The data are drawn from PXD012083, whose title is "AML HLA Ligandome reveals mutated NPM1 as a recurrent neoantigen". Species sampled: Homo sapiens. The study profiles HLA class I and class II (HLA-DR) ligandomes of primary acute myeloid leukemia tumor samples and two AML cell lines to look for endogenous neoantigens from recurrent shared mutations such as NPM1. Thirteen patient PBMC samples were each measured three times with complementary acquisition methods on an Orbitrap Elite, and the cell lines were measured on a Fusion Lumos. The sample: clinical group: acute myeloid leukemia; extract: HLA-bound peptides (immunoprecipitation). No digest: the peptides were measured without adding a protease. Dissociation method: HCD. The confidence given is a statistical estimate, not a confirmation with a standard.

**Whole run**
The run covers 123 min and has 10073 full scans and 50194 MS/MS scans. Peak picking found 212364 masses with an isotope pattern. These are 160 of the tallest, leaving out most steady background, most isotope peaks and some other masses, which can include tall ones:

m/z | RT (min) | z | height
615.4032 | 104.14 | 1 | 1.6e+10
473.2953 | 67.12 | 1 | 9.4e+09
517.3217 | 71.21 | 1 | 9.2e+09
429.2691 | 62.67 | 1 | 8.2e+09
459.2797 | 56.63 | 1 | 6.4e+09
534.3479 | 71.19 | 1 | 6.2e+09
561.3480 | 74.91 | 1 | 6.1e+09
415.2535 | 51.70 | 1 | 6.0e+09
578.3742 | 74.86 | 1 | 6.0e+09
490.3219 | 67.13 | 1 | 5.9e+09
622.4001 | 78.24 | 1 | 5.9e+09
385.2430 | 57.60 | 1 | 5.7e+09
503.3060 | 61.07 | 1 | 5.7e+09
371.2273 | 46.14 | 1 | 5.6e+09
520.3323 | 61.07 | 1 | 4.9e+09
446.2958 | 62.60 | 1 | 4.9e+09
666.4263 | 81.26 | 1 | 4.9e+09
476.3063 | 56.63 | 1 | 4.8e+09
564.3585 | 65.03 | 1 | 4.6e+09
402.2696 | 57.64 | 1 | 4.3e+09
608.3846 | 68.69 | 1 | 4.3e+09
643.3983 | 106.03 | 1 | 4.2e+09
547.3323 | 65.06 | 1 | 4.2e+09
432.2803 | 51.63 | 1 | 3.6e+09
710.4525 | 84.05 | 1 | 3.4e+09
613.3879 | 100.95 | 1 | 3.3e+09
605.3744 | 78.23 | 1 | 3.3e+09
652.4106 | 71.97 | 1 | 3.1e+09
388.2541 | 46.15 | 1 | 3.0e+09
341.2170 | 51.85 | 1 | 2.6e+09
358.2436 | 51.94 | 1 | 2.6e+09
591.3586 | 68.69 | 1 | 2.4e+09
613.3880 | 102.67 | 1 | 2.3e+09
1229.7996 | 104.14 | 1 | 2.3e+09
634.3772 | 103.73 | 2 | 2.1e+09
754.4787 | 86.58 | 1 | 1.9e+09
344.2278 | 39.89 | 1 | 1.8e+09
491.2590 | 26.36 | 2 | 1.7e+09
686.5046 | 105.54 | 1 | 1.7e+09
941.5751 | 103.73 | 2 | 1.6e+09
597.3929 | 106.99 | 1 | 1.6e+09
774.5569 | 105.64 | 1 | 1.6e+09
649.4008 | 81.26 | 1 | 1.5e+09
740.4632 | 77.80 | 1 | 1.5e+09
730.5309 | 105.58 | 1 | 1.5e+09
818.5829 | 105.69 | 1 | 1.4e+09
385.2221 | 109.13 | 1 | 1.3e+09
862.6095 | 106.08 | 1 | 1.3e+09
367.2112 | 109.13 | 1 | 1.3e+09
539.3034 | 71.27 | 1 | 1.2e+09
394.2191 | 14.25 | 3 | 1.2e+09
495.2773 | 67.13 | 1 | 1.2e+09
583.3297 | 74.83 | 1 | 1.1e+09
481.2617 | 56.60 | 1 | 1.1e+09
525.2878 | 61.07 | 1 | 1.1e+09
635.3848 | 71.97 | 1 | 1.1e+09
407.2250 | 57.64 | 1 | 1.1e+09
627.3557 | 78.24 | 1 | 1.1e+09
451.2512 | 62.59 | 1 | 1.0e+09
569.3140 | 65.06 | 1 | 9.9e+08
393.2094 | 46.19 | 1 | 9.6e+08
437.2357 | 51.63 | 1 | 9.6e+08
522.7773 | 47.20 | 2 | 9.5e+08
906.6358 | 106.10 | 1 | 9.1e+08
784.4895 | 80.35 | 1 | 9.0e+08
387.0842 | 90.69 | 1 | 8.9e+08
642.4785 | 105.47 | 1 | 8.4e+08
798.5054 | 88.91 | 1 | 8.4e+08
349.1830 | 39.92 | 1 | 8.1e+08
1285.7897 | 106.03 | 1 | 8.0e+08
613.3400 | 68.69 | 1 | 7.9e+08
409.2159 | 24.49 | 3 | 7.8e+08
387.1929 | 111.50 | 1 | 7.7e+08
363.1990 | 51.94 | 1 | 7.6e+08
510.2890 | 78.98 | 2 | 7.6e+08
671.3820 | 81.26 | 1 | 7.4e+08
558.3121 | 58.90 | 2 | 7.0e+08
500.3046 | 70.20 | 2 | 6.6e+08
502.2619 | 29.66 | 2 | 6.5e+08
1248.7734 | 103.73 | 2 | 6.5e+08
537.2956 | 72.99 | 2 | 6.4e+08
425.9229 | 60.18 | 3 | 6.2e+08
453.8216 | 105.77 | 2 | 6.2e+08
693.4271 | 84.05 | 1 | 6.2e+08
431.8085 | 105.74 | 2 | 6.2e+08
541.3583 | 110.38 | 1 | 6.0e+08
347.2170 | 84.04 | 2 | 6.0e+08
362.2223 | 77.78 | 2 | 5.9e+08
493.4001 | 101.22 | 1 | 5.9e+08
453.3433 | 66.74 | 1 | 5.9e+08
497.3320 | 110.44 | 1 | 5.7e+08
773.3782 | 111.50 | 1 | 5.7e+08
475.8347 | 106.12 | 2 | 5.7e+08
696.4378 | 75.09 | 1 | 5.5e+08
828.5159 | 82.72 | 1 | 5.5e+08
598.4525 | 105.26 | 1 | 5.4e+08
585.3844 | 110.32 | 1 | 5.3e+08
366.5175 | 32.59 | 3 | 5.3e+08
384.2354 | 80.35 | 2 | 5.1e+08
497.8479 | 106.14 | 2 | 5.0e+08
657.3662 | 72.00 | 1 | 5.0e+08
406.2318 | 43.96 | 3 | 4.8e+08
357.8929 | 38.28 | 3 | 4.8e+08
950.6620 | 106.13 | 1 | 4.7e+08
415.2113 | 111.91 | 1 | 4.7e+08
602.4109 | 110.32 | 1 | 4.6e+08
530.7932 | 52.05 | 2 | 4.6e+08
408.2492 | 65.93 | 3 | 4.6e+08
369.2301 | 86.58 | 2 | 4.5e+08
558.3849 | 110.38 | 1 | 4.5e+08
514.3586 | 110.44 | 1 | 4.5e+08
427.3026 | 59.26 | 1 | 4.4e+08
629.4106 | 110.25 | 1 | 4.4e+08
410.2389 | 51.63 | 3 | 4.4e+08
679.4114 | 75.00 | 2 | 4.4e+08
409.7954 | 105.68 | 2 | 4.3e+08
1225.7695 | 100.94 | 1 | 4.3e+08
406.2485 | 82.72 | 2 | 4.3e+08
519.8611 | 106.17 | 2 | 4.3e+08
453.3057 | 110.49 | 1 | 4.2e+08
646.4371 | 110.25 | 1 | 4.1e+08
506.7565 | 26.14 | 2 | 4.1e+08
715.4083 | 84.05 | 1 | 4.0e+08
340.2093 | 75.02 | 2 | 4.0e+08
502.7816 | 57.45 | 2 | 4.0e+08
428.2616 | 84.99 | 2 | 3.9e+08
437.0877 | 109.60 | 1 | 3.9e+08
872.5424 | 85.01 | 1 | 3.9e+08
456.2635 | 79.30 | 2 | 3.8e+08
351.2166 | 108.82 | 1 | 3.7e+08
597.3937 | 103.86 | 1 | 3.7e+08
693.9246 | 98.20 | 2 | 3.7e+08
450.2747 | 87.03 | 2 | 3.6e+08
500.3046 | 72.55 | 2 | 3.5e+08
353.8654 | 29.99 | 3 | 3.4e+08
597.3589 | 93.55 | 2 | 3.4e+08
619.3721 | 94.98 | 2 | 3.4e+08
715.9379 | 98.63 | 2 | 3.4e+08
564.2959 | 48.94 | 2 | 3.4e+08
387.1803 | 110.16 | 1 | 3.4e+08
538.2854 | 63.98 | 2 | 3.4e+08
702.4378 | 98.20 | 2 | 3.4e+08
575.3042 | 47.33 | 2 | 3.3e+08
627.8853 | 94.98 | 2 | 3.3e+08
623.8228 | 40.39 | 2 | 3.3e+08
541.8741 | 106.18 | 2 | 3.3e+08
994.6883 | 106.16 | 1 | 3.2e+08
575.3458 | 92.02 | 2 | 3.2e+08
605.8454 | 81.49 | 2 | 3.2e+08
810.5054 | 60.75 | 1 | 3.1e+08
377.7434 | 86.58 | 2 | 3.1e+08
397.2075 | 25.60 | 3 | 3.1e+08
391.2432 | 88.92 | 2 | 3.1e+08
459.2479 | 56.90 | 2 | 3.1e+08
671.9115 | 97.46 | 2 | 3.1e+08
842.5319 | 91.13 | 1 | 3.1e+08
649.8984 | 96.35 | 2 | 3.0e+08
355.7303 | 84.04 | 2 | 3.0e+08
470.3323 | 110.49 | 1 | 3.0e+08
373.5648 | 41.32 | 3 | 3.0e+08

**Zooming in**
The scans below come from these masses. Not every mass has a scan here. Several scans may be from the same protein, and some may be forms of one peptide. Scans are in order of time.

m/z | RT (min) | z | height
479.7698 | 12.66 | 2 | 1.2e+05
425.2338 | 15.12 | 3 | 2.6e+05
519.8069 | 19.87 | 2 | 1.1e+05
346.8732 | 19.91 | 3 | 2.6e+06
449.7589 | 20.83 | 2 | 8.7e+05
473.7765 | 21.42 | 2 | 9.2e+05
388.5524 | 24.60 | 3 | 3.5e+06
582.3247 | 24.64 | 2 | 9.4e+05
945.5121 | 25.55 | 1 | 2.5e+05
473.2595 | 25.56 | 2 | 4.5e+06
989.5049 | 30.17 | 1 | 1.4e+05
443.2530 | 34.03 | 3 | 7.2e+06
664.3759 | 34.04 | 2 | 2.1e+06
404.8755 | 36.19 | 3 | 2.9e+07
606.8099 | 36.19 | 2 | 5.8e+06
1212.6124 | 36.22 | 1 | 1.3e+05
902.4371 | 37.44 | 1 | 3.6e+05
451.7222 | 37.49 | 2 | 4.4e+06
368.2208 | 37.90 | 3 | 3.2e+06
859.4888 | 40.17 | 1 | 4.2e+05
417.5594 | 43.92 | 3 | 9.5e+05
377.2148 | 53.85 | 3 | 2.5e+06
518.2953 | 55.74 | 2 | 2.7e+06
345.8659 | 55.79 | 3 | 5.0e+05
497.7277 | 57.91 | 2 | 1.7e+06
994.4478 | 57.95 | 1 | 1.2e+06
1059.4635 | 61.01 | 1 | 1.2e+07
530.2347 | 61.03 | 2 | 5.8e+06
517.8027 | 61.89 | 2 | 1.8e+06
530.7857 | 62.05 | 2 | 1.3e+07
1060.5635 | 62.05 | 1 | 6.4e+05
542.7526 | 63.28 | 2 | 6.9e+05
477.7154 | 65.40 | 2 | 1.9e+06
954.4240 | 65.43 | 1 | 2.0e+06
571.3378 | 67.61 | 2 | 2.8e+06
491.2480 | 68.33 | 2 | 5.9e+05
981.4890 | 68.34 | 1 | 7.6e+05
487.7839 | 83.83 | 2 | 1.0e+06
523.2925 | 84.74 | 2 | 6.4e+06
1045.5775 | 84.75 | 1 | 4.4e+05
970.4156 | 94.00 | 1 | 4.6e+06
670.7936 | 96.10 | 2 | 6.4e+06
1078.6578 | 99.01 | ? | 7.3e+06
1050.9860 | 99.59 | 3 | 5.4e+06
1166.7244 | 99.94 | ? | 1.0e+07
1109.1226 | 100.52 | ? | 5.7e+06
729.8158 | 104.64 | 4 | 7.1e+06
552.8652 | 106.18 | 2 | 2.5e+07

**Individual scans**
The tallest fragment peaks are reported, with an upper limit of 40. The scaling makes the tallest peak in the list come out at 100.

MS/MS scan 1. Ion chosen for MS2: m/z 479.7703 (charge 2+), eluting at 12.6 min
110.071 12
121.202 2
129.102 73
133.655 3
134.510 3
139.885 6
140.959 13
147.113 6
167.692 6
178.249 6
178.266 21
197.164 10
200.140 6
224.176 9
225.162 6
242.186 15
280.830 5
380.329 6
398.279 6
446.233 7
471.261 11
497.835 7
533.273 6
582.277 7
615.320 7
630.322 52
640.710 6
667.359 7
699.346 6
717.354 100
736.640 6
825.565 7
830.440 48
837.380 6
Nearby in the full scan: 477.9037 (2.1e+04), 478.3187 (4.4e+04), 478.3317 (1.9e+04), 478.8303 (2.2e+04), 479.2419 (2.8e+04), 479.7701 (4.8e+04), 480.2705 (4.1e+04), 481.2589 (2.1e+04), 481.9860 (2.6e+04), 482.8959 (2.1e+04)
Peak annotations:
b2-18 224.176
b2-17 225.162
b2 242.186
y4 446.233
prec-17(2+) 471.261
y5 533.273
y6 630.322
y7-18 699.346
y7 717.354
y8 830.440
Best match: KLSPSPSSR
Certainty: 0.99
From: Lamin-B1 (LMNB1, P20700) (or a close relative)

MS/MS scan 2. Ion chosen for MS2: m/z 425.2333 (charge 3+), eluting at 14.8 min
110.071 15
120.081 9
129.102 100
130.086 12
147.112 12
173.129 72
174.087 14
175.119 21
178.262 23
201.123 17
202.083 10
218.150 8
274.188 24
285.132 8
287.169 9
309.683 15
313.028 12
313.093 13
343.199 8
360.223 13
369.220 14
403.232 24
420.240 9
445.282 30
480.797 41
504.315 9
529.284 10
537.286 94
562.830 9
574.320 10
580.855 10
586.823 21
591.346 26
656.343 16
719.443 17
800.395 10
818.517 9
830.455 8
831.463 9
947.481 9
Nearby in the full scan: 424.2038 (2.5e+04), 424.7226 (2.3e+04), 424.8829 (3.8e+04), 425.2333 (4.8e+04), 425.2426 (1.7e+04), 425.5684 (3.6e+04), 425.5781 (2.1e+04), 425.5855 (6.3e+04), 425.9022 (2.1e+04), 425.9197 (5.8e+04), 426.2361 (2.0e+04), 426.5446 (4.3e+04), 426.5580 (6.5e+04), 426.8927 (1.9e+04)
Peak annotations:
a2 173.129
y1 175.119
b2 201.123
y2 274.188
y5(2+) 309.683
y3 403.232
y9(2+) 537.286
y10(2+) 586.823
b6 656.343
Best match: TVSRPDSKEVR
Certainty: 0.99
From: Microtubule-actin cross-linking factor 1, isoforms 1/2/3/4/5 (MACF1, Q9UPN3)

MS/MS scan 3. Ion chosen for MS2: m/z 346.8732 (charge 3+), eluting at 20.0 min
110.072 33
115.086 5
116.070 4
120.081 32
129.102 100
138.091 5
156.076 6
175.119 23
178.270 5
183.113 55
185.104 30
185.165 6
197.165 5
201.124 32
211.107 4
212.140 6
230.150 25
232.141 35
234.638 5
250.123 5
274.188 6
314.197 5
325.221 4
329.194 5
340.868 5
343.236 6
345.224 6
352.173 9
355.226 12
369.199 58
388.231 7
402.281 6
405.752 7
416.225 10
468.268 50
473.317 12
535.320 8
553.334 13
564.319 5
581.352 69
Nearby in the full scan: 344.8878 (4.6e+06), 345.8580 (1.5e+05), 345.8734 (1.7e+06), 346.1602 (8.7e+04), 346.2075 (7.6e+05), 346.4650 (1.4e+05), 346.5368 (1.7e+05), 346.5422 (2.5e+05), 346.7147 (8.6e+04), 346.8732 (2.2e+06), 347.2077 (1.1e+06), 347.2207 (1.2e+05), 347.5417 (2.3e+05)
Peak annotations:
imm(H) 110.072
y1 175.119
y3(2+) 185.104
a2 201.124
b2-18 211.107
internal TK-18 212.140
internal TK 230.150
y2 232.141
y4(2+) 234.638
prec-18(3+) 340.868
internal TKL 343.236
y3-17 352.173
y6(2+) 355.226
y3 369.199
y7(2+) 405.752
y4 468.268
b5-18 553.334
y5 581.352
Best match: EVTKLVHGR
Certainty: 0.99
From: Tyrosine--tRNA ligase, mitochondrial (YARS2, Q9Y2Z4)

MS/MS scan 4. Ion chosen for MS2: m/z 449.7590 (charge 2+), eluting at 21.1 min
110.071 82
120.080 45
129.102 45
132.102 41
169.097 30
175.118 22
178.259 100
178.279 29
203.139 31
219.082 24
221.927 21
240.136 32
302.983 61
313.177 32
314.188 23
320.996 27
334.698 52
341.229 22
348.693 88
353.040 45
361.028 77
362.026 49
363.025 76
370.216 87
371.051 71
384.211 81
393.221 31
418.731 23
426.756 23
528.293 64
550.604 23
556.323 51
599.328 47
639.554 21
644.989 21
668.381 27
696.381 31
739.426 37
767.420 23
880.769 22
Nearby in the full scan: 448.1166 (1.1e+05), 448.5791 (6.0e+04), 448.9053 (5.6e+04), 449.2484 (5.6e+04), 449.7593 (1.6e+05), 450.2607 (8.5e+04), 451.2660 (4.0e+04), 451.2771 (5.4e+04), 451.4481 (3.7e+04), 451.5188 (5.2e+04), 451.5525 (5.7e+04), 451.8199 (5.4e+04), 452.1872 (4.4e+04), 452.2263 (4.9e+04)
Peak annotations:
y1 132.102
y2 203.139
internal PAA 240.136
b5(2+) 313.177
b6(2+) 348.693
b7(2+) 384.211
b4 528.293
a6 668.381
b6 696.381
a7 739.426
b7 767.420
Best match: NRKEPAAL
Certainty: 0.90
From: Serine/threonine-protein phosphatase 2A regulatory subunit B'' subunit gamma (PPP2R3C, Q969Q6)

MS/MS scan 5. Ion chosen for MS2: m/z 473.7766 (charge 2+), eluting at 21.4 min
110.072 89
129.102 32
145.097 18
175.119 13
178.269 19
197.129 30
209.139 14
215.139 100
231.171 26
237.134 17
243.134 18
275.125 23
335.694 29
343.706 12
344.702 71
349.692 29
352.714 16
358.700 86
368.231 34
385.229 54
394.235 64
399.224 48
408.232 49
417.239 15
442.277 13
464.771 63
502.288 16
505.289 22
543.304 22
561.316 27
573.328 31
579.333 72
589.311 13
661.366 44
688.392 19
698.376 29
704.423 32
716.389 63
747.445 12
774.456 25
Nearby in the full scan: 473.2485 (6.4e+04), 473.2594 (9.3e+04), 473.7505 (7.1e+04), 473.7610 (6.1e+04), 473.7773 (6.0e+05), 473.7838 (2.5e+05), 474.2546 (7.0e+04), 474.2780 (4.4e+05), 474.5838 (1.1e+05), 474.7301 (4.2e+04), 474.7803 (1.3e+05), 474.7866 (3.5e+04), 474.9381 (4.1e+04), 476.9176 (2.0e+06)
Peak annotations:
imm(H) 110.072
internal HV-28 209.139
a2 215.139
y2 231.171
internal HV 237.134
b2 243.134
internal HH 275.125
b6-18(2+) 349.692
y6(2+) 352.714
b6(2+) 358.700
y3 368.231
b7-18(2+) 399.224
b7(2+) 408.232
prec-18(2+) 464.771
internal KHHV 502.288
y4 505.289
b5-18 561.316
b5 579.333
a6 688.392
b6-18 698.376
y6 704.423
b6 716.389
Best match: ELAKHHVL
Certainty: 0.99
From: Microtubule-actin cross-linking factor 1, isoforms 1/2/3/4/5 (MACF1, Q9UPN3) (or a close relative)

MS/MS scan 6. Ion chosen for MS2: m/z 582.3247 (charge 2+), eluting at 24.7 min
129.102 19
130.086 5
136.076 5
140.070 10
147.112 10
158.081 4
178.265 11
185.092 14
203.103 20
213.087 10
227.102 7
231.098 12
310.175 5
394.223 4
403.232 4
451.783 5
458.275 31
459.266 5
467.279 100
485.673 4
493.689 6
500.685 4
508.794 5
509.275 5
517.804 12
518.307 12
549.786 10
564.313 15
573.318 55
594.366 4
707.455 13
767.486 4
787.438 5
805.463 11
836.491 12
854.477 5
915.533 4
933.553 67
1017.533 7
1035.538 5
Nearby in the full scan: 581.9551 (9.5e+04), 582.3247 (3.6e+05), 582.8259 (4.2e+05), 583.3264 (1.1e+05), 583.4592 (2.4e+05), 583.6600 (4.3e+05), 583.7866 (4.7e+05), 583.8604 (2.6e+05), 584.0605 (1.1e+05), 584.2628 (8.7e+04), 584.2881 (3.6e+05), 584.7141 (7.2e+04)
Peak annotations:
y1-18 129.102
y1-17 130.086
imm(Y) 136.076
y1 147.112
a2 203.103
b2-18 213.087
internal PE 227.102
b2 231.098
y2 310.175
y7-18(2+) 458.275
y7(2+) 467.279
y8-18(2+) 508.794
b8(2+) 509.275
y8(2+) 517.804
y8(2+)+i 518.307
prec-18(2+) 573.318
y4 594.366
y5 707.455
y6 836.491
b7 854.477
y7-18 915.533
y7 933.553
b8 1017.533
Best match: ETPEIRKYK
Certainty: 0.99
From: Misshapen-like kinase 1 (MINK1, Q8N4C8)

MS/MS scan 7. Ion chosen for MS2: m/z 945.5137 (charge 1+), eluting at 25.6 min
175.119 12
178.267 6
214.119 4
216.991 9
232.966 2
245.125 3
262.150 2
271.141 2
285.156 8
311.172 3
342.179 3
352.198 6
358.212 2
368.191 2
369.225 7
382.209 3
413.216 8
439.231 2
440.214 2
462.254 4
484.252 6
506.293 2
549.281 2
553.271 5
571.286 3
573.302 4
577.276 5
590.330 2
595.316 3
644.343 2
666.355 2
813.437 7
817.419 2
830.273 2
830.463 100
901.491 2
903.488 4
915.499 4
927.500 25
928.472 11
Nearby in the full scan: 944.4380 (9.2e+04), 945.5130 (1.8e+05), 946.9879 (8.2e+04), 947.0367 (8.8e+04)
Peak annotations:
y1 175.119
b3 214.119
y2 262.150
internal AAAG 271.141
b4 285.156
b7 484.252
b8-18 553.271
b8 571.286
y6-17 573.302
y6 590.330
y7-17 644.343
b9-18 666.355
prec-18 927.500
Best match: AAAAAAGSLSR
Certainty: 0.95
From: T-box transcription factor TBX2 (TBX2, Q13207)

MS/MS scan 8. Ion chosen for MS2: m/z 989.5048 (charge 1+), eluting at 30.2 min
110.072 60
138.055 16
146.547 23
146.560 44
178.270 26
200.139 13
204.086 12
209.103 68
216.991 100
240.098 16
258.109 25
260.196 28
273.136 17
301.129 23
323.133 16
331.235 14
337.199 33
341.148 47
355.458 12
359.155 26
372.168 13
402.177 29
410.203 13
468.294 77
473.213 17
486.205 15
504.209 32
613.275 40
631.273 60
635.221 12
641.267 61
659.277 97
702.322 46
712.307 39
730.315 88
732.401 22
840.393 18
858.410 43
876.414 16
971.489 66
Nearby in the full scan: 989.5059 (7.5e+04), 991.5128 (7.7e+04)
Peak annotations:
imm(H) 110.072
internal AK 200.139
internal HA 209.103
b2 258.109
y2 260.196
internal YH-28 273.136
internal YH 301.129
y3 331.235
internal HAK 337.199
b3 359.155
internal YHA 372.168
internal TYH 402.177
y4 468.294
internal TYHA 473.213
b4-18 504.209
b5-18 641.267
b5 659.277
a6 702.322
b6-18 712.307
b6 730.315
y6 732.401
b7-18 840.393
b7 858.410
prec-18 971.489
Best match: EQTYHAKL
Certainty: 0.99
From: Lamin-B1 (LMNB1, P20700)

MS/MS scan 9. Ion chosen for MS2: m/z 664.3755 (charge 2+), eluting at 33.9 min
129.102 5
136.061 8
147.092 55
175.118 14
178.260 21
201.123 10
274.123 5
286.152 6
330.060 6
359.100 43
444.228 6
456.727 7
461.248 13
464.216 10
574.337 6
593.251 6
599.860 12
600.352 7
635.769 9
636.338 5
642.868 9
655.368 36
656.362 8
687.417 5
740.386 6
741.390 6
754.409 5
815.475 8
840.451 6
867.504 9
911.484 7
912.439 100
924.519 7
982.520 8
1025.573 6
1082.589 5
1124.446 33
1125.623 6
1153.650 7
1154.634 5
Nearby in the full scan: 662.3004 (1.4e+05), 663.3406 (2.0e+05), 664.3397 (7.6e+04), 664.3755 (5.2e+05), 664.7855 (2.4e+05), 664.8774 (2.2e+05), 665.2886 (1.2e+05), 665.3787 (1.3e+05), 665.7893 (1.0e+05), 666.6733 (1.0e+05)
Peak annotations:
y1 175.118
a2 201.123
y2-17 286.152
y4-17 444.228
y4 461.248
y5 574.337
y10(2+) 599.860
prec-18(2+) 655.368
y6 687.417
b6 754.409
y7 815.475
b7 867.504
b8 924.519
b9 1025.573
y9-17 1082.589
b10 1153.650
Best match: EVQRQLIGTQR
Certainty: 0.99
From: Microtubule-actin cross-linking factor 1, isoforms 1/2/3/4/5 (MACF1, Q9UPN3)

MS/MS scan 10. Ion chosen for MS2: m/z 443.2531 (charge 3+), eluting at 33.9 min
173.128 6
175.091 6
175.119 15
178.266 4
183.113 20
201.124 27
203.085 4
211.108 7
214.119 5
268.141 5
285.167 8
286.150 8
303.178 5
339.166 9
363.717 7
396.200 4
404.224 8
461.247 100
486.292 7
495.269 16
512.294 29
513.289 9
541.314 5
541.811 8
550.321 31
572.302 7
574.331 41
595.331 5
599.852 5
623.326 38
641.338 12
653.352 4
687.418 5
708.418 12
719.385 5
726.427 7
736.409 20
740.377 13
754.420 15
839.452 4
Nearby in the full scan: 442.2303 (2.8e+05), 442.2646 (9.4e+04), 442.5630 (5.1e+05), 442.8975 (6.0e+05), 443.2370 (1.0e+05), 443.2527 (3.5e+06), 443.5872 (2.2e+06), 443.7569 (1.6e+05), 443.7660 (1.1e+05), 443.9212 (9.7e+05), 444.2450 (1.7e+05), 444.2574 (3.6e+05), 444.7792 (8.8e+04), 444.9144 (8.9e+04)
Same neutral mass as scan 9, at another charge and at about the same time. Recurring here: scan 9's b6, y1, y4, y5, y6 and y10(2+).
Peak annotations:
y1 175.119
a2 201.124
b2-18 211.108
y2-18 285.167
y2-17 286.150
y2 303.178
b3-18 339.166
y3 404.224
y4 461.247
y8(2+) 486.292
b4-18 495.269
internal VQRQ 512.294
b9(2+) 513.289
y9-18(2+) 541.314
y9-17(2+) 541.811
y9(2+) 550.321
y5 574.331
y10(2+) 599.852
b5-18 623.326
b5 641.338
y6 687.418
a6 726.427
b6-18 736.409
b6 754.420
Best match: EVQRQLIGTQR
Certainty: 0.99
From: Microtubule-actin cross-linking factor 1, isoforms 1/2/3/4/5 (MACF1, Q9UPN3)

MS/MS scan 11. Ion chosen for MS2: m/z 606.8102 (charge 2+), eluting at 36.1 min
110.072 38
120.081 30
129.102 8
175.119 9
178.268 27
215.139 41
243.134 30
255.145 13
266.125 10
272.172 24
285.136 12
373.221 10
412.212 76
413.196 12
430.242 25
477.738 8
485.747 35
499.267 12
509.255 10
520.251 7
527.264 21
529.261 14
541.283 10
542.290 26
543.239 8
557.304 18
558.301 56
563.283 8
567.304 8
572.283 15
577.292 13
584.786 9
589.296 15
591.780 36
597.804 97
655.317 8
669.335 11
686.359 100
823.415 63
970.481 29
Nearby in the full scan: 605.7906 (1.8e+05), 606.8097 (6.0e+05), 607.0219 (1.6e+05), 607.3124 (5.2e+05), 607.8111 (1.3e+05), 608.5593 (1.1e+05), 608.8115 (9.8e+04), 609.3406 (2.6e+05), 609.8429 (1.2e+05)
Peak annotations:
imm(H) 110.072
imm(F) 120.081
y1 175.119
a2 215.139
b2 243.134
y2-17 255.145
internal HQ 266.125
y2 272.172
internal FH 285.136
y3 373.221
y7(2+) 412.212
internal FHQ 413.196
y4 430.242
y8(2+) 485.747
a4 499.267
b4-18 509.255
b4 527.264
y9(2+) 542.290
y5 558.301
prec-18(2+) 597.804
b5 655.317
y6-17 669.335
y6 686.359
y7 823.415
y8 970.481
Best match: ELFHQQGTPR
Certainty: 0.99
From: Lamin-B1 (LMNB1, P20700)

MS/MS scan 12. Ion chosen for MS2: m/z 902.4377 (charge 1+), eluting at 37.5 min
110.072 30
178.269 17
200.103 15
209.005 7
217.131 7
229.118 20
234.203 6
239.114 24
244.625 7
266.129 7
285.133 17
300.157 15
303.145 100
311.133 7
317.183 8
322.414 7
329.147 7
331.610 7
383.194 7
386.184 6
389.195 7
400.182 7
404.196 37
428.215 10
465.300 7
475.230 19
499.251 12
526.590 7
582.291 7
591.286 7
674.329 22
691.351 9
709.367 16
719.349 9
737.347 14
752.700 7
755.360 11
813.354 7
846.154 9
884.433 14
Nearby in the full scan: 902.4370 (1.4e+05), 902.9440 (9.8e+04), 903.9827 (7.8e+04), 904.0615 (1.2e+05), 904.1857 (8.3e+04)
Peak annotations:
imm(H) 110.072
internal AQ 200.103
b2 229.118
internal TH 239.114
y2-18 285.133
b3 300.157
y2 303.145
internal EAQ-18 311.133
internal EAQ 329.147
y3-18 386.184
internal EAQA 400.182
y3 404.196
b4 428.215
y4 475.230
b5 499.251
b6-18 582.291
y6 674.329
a7 709.367
b7-18 719.349
b7 737.347
prec-18 884.433
Best match: VEAQATHF
Certainty: 0.99
From: Arf-GAP with coiled-coil, ANK repeat and PH domain-containing protein 1 (ACAP1, Q15027)

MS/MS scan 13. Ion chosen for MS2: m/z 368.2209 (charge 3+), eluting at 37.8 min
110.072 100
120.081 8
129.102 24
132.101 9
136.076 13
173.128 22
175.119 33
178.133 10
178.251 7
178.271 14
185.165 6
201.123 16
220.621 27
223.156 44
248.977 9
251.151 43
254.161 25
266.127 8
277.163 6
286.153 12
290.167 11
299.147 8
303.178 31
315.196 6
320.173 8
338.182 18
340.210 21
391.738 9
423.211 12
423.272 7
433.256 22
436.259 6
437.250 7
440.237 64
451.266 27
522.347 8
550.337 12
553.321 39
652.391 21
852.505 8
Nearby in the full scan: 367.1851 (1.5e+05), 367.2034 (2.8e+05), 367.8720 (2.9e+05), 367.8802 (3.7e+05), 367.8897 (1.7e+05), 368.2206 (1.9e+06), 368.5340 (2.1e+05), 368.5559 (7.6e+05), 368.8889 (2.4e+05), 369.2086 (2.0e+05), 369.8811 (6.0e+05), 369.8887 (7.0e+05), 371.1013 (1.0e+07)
Peak annotations:
imm(H) 110.072
internal IS-28 173.128
y1 175.119
internal IS 201.123
y3(2+) 220.621
a2 223.156
b2 251.151
internal HQ 266.127
y4(2+) 277.163
y2-17 286.153
y2 303.178
b3-18 320.173
b3 338.182
b7-18(2+) 391.738
y3-17 423.211
a4 423.272
b4-18 433.256
y3 440.237
b4 451.266
b5 550.337
y4 553.321
y5 652.391
y7 852.505
Best match: HISLVIHQR
Certainty: 0.99
From: Zinc finger protein 777 (ZNF777, Q9ULD5)

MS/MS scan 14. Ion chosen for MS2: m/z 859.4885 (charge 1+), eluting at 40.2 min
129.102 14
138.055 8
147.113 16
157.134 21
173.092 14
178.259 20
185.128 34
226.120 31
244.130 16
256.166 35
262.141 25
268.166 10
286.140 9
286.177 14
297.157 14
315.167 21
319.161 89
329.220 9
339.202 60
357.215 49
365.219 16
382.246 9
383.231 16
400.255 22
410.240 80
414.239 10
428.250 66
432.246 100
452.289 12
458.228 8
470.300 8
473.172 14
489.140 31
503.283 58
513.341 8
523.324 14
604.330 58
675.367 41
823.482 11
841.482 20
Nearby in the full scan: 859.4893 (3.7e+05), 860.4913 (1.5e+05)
Peak annotations:
y1-18 129.102
y1 147.113
a2 157.134
internal AT 173.092
b2 185.128
y2-18 244.130
b3 256.166
y2 262.141
internal LAT-18 268.166
internal LGD 286.140
internal LAT 286.177
y3 319.161
a4 329.220
b4-18 339.202
b4 357.215
a5 400.255
b5-18 410.240
y4-18 414.239
b5 428.250
y4 432.246
y5 503.283
b6-18 523.324
y6 604.330
y7 675.367
prec-18 841.482
Best match: ALATALGDK
Certainty: 0.99
From: Lamin-B1 (LMNB1, P20700)

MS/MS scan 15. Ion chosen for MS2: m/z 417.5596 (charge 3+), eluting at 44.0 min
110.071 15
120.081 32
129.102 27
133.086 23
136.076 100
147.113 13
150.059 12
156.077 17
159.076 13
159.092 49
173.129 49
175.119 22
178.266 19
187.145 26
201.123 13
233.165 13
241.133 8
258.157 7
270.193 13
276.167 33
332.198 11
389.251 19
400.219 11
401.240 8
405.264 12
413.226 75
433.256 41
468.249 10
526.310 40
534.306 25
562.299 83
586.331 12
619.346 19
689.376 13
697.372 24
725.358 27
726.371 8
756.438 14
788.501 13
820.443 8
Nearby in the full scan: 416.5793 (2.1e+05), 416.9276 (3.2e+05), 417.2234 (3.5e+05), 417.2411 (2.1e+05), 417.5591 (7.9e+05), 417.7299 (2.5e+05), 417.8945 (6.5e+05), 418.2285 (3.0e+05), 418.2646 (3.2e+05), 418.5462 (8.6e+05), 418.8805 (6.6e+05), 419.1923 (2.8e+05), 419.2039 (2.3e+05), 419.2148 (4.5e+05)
Peak annotations:
imm(H) 110.071
imm(Y) 136.076
y1 156.077
internal TR 258.157
b2 270.193
a3 405.264
y3 413.226
b3 433.256
y4 526.310
a4 534.306
b4 562.299
y5 689.376
a5 697.372
b5 725.358
b6-18 820.443
Best match: RLYEYITRH
Certainty: 0.99
From: DNA topoisomerase 3-beta-1 (TOP3B, O95985)

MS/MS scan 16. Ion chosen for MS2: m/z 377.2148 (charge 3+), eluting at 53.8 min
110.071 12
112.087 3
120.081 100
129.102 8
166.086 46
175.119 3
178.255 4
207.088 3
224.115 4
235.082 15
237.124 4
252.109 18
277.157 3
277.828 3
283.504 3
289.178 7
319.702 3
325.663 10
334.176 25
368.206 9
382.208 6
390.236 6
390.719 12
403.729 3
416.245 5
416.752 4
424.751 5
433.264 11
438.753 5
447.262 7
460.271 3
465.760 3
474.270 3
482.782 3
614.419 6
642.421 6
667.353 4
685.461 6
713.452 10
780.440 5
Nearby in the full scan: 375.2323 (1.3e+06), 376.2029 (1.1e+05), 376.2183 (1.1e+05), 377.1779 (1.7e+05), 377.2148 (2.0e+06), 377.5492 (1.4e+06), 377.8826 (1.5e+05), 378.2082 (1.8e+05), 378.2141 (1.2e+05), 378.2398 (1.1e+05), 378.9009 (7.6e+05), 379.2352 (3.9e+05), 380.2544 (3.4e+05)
Peak annotations:
imm(H) 110.071
imm(R-17) 112.087
imm(F) 120.081
y1 166.086
a2 224.115
b2-17 235.082
y2 237.124
b2 252.109
b5-17(2+) 325.663
b5(2+) 334.176
b6-17(2+) 382.208
b6(2+) 390.719
internal KMR 416.245
b7-17(2+) 438.753
b7(2+) 447.262
b8-17(2+) 474.270
b8(2+) 482.782
Best match: NHKMRIIAF
Certainty: 0.99
From: 26S proteasome non-ATPase regulatory subunit 4 (PSMD4, P55036)

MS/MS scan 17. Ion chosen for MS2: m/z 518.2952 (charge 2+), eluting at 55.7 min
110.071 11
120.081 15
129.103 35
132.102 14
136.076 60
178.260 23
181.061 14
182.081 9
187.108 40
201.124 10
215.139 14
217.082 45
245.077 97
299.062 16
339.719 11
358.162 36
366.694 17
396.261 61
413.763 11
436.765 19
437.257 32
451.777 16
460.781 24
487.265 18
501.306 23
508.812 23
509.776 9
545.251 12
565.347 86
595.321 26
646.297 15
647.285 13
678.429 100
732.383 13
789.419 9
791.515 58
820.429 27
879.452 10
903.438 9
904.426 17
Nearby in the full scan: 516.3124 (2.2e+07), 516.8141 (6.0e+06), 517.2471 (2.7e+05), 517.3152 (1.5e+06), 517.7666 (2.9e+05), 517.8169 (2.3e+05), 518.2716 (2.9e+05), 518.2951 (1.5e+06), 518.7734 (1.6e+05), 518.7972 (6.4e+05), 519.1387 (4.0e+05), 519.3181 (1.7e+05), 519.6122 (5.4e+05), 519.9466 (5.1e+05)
Peak annotations:
imm(Y) 136.076
y1 182.081
a2 217.082
b2 245.077
y5(2+) 339.719
b3 358.162
y6(2+) 396.261
y3 437.257
y7-18(2+) 451.777
y7(2+) 460.781
prec-17(2+) 509.776
y4 565.347
y5 678.429
y6 791.515
Best match: DELLKRVY
Certainty: 0.99
From: Actin-related protein 2/3 complex subunit 2 (ARPC2, O15144)

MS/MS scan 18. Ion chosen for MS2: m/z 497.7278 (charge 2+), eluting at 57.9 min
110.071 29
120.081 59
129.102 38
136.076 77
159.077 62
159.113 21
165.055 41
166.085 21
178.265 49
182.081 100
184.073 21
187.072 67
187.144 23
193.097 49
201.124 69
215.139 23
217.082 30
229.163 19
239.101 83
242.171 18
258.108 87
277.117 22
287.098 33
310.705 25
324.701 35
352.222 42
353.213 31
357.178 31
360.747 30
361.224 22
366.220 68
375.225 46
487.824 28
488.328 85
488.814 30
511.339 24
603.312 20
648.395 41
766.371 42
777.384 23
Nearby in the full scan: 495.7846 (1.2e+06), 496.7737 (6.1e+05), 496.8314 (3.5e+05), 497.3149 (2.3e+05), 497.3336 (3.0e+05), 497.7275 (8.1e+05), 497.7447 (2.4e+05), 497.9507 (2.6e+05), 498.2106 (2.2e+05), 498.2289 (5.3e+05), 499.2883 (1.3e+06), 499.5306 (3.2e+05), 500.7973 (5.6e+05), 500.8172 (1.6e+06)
Peak annotations:
imm(Y) 136.076
a2 159.077
y1 182.081
b2 187.072
y2 239.101
b3 258.108
internal GDN 287.098
b4 357.178
Best match: DAAVGDNIGY
Certainty: 0.99
From: Actin-related protein 2/3 complex subunit 2 (ARPC2, O15144)

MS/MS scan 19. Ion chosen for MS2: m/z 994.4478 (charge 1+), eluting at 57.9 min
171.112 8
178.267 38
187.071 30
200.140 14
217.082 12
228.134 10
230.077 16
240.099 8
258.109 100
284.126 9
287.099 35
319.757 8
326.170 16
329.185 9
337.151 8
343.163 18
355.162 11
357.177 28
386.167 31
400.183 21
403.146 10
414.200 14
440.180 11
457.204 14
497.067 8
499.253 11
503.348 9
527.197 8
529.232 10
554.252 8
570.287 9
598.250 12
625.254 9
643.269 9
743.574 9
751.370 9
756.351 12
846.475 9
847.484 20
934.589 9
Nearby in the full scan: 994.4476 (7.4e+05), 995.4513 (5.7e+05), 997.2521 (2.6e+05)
The same neutral mass as scan 18, at another charge and at about the same time. Recurring here: scan 18's b2, b3 and b4.
Peak annotations:
b2 187.071
internal AVG 228.134
b3 258.109
internal GDN 287.099
internal DNI 343.163
b4 357.177
internal VGDN 386.167
internal GDNI 400.183
b5 414.200
b6 529.232
b7-18 625.254
b7 643.269
b8 756.351
Best match: DAAVGDNIGY
Certainty: 0.99
From: Actin-related protein 2/3 complex subunit 2 (ARPC2, O15144)

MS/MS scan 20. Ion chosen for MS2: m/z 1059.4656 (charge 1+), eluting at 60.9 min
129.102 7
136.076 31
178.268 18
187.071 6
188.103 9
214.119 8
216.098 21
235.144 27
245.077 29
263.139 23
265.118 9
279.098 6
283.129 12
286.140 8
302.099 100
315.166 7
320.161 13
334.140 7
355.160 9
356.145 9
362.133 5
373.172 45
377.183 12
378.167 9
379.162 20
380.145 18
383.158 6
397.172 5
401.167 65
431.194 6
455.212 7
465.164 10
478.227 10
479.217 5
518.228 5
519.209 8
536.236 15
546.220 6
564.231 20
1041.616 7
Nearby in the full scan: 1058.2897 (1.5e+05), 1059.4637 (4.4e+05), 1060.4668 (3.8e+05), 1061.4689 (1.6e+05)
Peak annotations:
imm(Y) 136.076
internal EG 187.071
internal NT-28 188.103
internal VN 214.119
internal NT 216.098
internal VY-28 235.144
b2 245.077
internal VY 263.139
y2-18 265.118
y2 283.129
internal EGV 286.140
b3 302.099
internal VNT 315.166
internal GVY 320.161
a4 373.172
internal YVN 377.183
y3-18 379.162
b4-18 383.158
y3 397.172
b4 401.167
y4-18 478.227
y4-17 479.217
a5 536.236
b5-18 546.220
b5 564.231
Best match: DEGVYVNTY
Certainty: 0.99
From: Misshapen-like kinase 1 (MINK1, Q8N4C8) (or a close relative)

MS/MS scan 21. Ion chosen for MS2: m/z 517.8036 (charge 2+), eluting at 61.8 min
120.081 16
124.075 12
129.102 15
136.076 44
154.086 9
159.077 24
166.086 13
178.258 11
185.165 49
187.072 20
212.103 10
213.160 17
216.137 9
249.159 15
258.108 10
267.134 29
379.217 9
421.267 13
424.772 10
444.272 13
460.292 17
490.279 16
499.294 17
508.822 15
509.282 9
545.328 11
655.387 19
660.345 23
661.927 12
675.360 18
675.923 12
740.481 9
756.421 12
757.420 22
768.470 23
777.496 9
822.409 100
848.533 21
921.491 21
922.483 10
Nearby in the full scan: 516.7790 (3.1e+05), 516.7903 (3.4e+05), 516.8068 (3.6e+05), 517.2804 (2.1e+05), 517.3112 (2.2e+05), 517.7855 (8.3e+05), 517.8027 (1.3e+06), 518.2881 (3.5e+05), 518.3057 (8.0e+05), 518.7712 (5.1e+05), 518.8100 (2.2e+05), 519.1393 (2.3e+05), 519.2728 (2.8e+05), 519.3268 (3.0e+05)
Peak annotations:
imm(F) 120.081
a2 159.077
y1 166.086
b2 187.072
b3 258.108
y2 267.134
y7(2+) 424.772
y8(2+) 460.292
prec-17(2+) 509.282
b6 655.387
a7 740.481
b7 768.470
y6 777.496
y7 848.533
Best match: DAALRKITF
Certainty: 0.99
From: U3 small nucleolar RNA-associated protein 4 homolog (UTP4, Q969X6)

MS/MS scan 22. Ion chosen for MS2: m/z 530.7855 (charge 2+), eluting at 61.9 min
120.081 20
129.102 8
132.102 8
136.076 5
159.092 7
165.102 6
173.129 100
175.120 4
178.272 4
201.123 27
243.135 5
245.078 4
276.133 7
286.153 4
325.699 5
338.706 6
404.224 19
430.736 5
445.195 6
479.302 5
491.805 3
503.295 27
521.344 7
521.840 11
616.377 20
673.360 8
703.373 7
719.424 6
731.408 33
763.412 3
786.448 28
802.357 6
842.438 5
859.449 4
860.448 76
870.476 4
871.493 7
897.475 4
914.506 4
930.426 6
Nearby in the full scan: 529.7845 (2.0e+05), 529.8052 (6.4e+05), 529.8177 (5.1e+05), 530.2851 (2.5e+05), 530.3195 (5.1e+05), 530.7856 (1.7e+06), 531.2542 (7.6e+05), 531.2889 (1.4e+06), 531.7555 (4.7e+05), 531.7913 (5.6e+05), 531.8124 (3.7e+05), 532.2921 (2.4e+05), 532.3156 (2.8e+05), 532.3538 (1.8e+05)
Peak annotations:
a2 173.129
y1 175.120
b2 201.123
internal IE 243.135
internal ED 245.078
y2-17 286.153
y3 404.224
b4 445.195
y4 503.295
y5 616.377
y6 731.408
y7-18 842.438
y7 860.448
Best match: SIEDIVTQR
Certainty: 0.99
From: Microtubule-actin cross-linking factor 1, isoforms 1/2/3/4/5 (MACF1, Q9UPN3)

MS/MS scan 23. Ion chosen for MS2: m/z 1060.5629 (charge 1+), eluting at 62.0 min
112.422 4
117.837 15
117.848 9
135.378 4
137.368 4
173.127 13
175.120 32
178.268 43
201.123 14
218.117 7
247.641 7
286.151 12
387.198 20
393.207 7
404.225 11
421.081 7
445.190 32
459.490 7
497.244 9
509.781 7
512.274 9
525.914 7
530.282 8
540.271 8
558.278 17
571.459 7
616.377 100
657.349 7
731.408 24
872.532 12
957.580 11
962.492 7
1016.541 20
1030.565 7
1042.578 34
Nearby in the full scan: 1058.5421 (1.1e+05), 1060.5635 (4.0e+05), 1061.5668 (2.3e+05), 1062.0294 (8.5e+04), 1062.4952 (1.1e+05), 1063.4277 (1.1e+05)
Same neutral mass as scan 22, in a different charge state and at about the same time. Recurring here: that scan's b2, b4, y1, y3, y5 and y6.
Peak annotations:
a2 173.127
y1 175.120
b2 201.123
y3 404.225
b4 445.190
a5 530.282
b5-18 540.271
b5 558.278
y5 616.377
b6 657.349
y6 731.408
Best match: SIEDIVTQR
Certainty: 0.99
From: Microtubule-actin cross-linking factor 1, isoforms 1/2/3/4/5 (MACF1, Q9UPN3)

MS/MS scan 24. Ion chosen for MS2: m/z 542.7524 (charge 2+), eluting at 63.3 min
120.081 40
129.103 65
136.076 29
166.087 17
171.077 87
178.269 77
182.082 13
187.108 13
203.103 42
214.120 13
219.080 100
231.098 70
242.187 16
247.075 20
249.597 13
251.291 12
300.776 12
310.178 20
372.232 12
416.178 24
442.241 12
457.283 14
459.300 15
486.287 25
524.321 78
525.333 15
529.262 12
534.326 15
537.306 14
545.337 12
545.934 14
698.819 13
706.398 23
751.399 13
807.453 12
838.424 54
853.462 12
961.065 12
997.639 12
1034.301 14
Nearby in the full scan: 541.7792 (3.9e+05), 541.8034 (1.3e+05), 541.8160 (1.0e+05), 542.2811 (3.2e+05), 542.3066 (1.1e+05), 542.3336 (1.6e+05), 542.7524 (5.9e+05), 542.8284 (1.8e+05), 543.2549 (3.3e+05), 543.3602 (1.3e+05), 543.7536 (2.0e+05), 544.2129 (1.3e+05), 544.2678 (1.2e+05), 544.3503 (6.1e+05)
Peak annotations:
imm(Y) 136.076
y1 182.082
a2 219.080
b2 247.075
y2 310.178
internal SDVN 416.178
y4 537.306
y6 751.399
y7 838.424
Best match: DMSDVNLKY
Certainty: 0.95
From: Microtubule-actin cross-linking factor 1, isoforms 1/2/3/4/5 (MACF1, Q9UPN3)

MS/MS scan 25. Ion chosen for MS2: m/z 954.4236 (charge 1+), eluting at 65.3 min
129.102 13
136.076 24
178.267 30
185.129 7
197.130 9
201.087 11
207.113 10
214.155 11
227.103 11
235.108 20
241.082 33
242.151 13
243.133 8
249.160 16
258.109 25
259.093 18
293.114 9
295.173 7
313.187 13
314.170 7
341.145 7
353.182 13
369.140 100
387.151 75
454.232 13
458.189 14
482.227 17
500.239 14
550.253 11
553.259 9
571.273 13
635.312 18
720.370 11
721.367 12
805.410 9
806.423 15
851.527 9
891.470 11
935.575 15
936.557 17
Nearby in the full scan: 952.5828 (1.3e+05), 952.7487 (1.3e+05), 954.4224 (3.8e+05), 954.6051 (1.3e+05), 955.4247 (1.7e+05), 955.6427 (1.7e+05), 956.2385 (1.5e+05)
Peak annotations:
imm(Y) 136.076
b2 259.093
internal QIA 313.187
b3 387.151
b4-18 482.227
b4 500.239
b5-18 553.259
b5 571.273
Best match: EEQIAYAM
Certainty: 0.98
From: 26S proteasome non-ATPase regulatory subunit 4 (PSMD4, P55036)

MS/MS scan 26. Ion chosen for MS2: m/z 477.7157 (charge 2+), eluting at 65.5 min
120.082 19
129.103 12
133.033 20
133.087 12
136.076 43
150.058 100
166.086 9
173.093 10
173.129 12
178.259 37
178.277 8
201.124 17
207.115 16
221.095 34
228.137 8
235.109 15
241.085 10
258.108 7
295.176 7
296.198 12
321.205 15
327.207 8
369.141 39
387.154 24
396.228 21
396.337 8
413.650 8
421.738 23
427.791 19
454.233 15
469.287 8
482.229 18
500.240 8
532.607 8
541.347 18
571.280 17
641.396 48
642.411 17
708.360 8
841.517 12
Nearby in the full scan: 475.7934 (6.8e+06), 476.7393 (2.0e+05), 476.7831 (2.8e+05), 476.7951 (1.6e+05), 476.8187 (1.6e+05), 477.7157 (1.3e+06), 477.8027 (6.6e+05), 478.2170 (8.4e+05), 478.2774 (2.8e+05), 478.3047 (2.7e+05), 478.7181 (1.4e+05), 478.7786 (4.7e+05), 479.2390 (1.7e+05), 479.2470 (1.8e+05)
The same neutral mass as scan 25, at another charge and at about the same time. Recurring here: scan 25's b3, b4 and b5.
Peak annotations:
imm(Y) 136.076
y1 150.058
y2 221.095
b2-18 241.085
b3-18 369.141
b3 387.154
b4-18 482.229
b4 500.240
b5 571.280
Best match: EEQIAYAM
Certainty: 0.99
From: 26S proteasome non-ATPase regulatory subunit 4 (PSMD4, P55036)

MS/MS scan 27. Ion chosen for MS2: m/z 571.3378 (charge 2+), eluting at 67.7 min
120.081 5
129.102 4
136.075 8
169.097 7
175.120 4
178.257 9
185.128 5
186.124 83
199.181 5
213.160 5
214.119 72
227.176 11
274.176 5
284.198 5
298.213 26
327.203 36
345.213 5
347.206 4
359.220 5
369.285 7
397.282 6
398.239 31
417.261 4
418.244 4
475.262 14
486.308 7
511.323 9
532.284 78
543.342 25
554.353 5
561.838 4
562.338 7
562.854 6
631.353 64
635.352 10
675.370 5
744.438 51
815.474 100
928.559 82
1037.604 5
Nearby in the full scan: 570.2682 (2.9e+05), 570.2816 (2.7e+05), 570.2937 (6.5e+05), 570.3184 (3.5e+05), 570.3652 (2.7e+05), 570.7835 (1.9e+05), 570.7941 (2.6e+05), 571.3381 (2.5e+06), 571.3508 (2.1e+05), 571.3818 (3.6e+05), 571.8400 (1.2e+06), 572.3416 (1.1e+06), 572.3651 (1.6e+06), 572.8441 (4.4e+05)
Peak annotations:
y1 175.120
internal IA 185.128
a2 186.124
internal VI 213.160
b2 214.119
internal VIA 284.198
internal IAL 298.213
b3 327.203
y3 347.206
internal VIAL 397.282
b4 398.239
y4 418.244
y5 475.262
b5 511.323
y6 532.284
prec-18(2+) 562.338
y7 631.353
y8 744.438
y9 815.474
y10 928.559
Best match: NVIALVGGATAR
Certainty: 0.99
From: Tyrosine--tRNA ligase, mitochondrial (YARS2, Q9Y2Z4)

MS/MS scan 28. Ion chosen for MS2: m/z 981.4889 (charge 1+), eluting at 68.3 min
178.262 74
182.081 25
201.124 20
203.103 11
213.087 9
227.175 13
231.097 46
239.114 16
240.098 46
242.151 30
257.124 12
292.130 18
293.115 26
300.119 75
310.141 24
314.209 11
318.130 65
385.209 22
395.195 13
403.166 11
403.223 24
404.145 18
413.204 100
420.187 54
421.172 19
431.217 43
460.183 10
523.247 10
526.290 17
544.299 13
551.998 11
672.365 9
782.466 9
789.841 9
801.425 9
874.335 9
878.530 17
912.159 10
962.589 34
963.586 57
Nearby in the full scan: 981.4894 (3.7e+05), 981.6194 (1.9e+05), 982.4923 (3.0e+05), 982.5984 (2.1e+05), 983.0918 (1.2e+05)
Peak annotations:
y1 182.081
a2 203.103
b2 231.097
y2-18 292.130
y2 310.141
internal SLI 314.209
b3 318.130
a4 403.223
b4-18 413.204
y3-18 420.187
b4 431.217
b5-18 526.290
b5 544.299
b6 672.365
Best match: TESLIQQY
Certainty: 0.99
From: Microtubule-actin cross-linking factor 1, isoforms 1/2/3/4/5 (MACF1, Q9UPN3)

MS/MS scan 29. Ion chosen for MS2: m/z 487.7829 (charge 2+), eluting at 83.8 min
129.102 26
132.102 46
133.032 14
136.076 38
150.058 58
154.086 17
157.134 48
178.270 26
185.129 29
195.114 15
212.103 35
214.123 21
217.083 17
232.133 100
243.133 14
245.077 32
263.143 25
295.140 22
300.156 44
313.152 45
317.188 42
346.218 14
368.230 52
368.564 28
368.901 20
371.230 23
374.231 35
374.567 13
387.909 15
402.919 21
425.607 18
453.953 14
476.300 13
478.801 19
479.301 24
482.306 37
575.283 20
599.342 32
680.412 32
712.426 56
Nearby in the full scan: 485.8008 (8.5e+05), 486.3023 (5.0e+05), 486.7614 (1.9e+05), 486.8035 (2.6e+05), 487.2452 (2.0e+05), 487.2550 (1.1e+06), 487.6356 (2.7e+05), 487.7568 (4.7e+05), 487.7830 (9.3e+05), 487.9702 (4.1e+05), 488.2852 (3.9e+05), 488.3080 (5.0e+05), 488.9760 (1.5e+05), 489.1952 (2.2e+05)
Peak annotations:
y1 150.058
y2 263.143
b3 371.230
b5 599.342
b6 712.426
Best match: KELEVLLM
Certainty: 0.80
Could also be: KIEVIEIM (0.10)
The evidence is split between these peptides.
From: Large ribosomal subunit protein eL32 (RPL32, P62910), if the peptide is right

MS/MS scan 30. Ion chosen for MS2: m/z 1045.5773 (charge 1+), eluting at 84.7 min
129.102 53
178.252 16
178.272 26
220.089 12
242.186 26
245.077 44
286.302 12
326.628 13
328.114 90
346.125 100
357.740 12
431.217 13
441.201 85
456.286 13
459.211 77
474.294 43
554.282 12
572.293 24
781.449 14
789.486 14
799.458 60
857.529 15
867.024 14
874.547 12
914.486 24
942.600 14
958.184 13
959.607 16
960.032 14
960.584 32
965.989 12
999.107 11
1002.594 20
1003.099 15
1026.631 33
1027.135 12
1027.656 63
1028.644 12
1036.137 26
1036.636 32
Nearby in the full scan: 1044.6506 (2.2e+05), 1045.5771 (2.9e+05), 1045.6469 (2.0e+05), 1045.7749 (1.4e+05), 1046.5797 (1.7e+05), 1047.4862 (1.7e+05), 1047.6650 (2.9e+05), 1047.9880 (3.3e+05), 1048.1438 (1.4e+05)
Peak annotations:
internal LK 242.186
b2 245.077
b3 346.125
a4 431.217
b4-18 441.201
y4-18 456.286
b4 459.211
y4 474.294
b5-18 554.282
b5 572.293
b7-18 781.449
b7 799.458
b8 914.486
Best match: DETLLKVDL
Certainty: 0.99
From: Lamin-B1 (LMNB1, P20700)

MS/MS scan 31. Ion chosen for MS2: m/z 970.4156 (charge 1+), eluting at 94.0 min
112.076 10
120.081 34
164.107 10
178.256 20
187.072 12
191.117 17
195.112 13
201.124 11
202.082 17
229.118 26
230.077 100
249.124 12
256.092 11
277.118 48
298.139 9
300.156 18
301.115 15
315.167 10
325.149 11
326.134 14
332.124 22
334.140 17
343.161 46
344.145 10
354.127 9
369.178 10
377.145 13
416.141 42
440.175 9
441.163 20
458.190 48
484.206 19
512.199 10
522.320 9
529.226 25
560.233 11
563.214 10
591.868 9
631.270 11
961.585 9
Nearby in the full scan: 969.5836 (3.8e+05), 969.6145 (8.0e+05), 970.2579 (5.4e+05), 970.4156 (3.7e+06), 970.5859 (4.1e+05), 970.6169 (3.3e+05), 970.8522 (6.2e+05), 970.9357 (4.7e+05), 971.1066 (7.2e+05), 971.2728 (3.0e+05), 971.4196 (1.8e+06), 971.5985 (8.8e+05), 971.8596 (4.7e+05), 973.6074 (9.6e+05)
Peak annotations:
imm(F) 120.081
internal DA 187.072
internal DI-28 201.124
a2 202.082
internal DI 229.118
b2 230.077
y2-18 277.118
internal IDA 300.156
a3 315.167
internal DAF 334.140
b3 343.161
internal DID 344.145
b4-18 440.175
b4-17 441.163
b4 458.190
b5-17 512.199
b5 529.226
Best match: NDIDAFEF
Certainty: 0.95
From: Trifunctional enzyme subunit beta, mitochondrial (HADHB, P55084)

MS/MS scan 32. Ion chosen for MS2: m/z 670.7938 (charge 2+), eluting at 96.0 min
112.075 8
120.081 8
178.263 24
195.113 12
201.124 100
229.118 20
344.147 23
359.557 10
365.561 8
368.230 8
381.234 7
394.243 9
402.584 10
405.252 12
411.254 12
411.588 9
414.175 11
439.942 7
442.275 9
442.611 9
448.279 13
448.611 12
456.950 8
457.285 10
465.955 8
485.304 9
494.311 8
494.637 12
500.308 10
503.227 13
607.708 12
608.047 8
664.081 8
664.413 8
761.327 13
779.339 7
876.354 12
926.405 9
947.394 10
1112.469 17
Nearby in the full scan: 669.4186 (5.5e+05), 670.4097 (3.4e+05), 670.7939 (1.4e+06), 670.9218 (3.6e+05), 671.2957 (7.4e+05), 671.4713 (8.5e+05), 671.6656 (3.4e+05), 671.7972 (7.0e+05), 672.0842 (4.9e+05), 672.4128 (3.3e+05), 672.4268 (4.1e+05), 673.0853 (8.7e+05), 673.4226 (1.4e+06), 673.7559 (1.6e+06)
Peak annotations:
imm(F) 120.081
a2 201.124
b2 229.118
b3 344.147
internal EFH 414.175
y4 503.227
y6-18 761.327
y6 779.339
y7 926.405
y9 1112.469
Best match: DIDAFEFHEAF
Certainty: 0.99
From: Trifunctional enzyme subunit beta, mitochondrial (HADHB, P55084)

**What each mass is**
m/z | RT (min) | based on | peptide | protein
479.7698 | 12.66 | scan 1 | KLSPSPSSR | LMNB1 (or a close relative)
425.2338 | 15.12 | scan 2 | TVSRPDSKEVR | MACF1
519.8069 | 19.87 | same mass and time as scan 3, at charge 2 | EVTKLVHGR | YARS2
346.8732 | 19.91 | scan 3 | EVTKLVHGR | YARS2
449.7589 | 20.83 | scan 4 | NRKEPAAL | PPP2R3C
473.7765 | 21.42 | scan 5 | ELAKHHVL | MACF1 (or a close relative)
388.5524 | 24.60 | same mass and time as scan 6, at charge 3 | ETPEIRKYK | MINK1
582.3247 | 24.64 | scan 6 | ETPEIRKYK | MINK1
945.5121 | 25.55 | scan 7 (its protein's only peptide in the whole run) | AAAAAAGSLSR | TBX2 (rests on one peptide)
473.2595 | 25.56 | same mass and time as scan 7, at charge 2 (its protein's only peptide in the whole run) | AAAAAAGSLSR | TBX2 (rests on one peptide)
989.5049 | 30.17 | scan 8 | EQTYHAKL | LMNB1
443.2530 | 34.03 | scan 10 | EVQRQLIGTQR | MACF1
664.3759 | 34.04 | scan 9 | EVQRQLIGTQR | MACF1
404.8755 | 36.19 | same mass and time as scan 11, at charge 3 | ELFHQQGTPR | LMNB1
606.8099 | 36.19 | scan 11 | ELFHQQGTPR | LMNB1
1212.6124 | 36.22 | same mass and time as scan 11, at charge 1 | ELFHQQGTPR | LMNB1
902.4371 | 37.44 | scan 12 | VEAQATHF | ACAP1
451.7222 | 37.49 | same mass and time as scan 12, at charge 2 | VEAQATHF | ACAP1
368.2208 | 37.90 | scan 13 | HISLVIHQR | ZNF777
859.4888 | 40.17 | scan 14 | ALATALGDK | LMNB1
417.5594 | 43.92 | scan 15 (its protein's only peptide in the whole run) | RLYEYITRH | TOP3B (rests on one peptide)
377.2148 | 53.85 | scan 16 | NHKMRIIAF | PSMD4
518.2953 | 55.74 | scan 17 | DELLKRVY | ARPC2
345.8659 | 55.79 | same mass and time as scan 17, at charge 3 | DELLKRVY | ARPC2
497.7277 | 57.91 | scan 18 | DAAVGDNIGY | ARPC2
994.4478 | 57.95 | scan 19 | DAAVGDNIGY | ARPC2
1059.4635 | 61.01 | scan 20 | DEGVYVNTY | MINK1 (or a close relative)
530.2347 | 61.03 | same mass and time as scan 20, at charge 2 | DEGVYVNTY | MINK1 (or a close relative)
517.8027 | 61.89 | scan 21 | DAALRKITF | UTP4
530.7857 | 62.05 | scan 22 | SIEDIVTQR | MACF1
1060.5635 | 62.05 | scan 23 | SIEDIVTQR | MACF1
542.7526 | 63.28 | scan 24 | DMSDVNLKY | MACF1
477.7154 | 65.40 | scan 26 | EEQIAYAM | PSMD4
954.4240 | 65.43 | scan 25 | EEQIAYAM | PSMD4
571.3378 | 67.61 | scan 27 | NVIALVGGATAR | YARS2
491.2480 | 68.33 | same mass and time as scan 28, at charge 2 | TESLIQQY | MACF1
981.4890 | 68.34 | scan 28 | TESLIQQY | MACF1
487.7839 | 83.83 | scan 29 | KELEVLLM (uncertain) | RPL32, if the peptide is right
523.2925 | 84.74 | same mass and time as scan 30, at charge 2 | DETLLKVDL | LMNB1
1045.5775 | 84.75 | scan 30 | DETLLKVDL | LMNB1
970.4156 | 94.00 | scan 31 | NDIDAFEF | HADHB
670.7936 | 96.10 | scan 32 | DIDAFEFHEAF | HADHB
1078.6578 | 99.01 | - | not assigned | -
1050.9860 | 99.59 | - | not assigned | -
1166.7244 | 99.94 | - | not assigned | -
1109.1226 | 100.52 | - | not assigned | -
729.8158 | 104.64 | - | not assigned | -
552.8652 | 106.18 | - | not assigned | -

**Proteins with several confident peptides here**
- Scans 1, 8, 11, 14 and 30: 5 peptides of Lamin-B1 (LMNB1, P20700). These scans cover residues 148-156, 186-194, 265-272, 389-397 and 568-577 of its 586 residues. 1 of the peptides could also come from a close relative.
- Scans 2, 5, 9, 10, 22, 23, 24 and 28: 6 peptides of Microtubule-actin cross-linking factor 1, isoforms 1/2/3/4/5 (MACF1, Q9UPN3). These scans cover residues 2109-2119, 3195-3205, 3259-3267, 4438-4446, 5754-5761 and 6262-6269 of its 7388 residues. 1 of the peptides could also come from a close relative.
- Scans 3 and 27: 2 peptides of Tyrosine--tRNA ligase, mitochondrial (YARS2, Q9Y2Z4). These scans cover residues 107-118 and 352-360 of its 477 residues.
- Scans 6 and 20: 2 peptides of Misshapen-like kinase 1 (MINK1, Q8N4C8). These scans cover residues 1007-1015 and 1232-1240 of its 1332 residues. 1 of the peptides could also come from a close relative.
- Scans 16, 25 and 26: 2 peptides of 26S proteasome non-ATPase regulatory subunit 4 (PSMD4, P55036). These scans cover residues 104-112 and 284-291 of its 377 residues.
- Scans 17, 18 and 19: 2 peptides of Actin-related protein 2/3 complex subunit 2 (ARPC2, O15144). These scans cover residues 73-80 and 213-222 of its 300 residues.
- Scans 31 and 32: 2 peptides of Trifunctional enzyme subunit beta, mitochondrial (HADHB, P55084). These scans cover residues 371-382 of its 474 residues.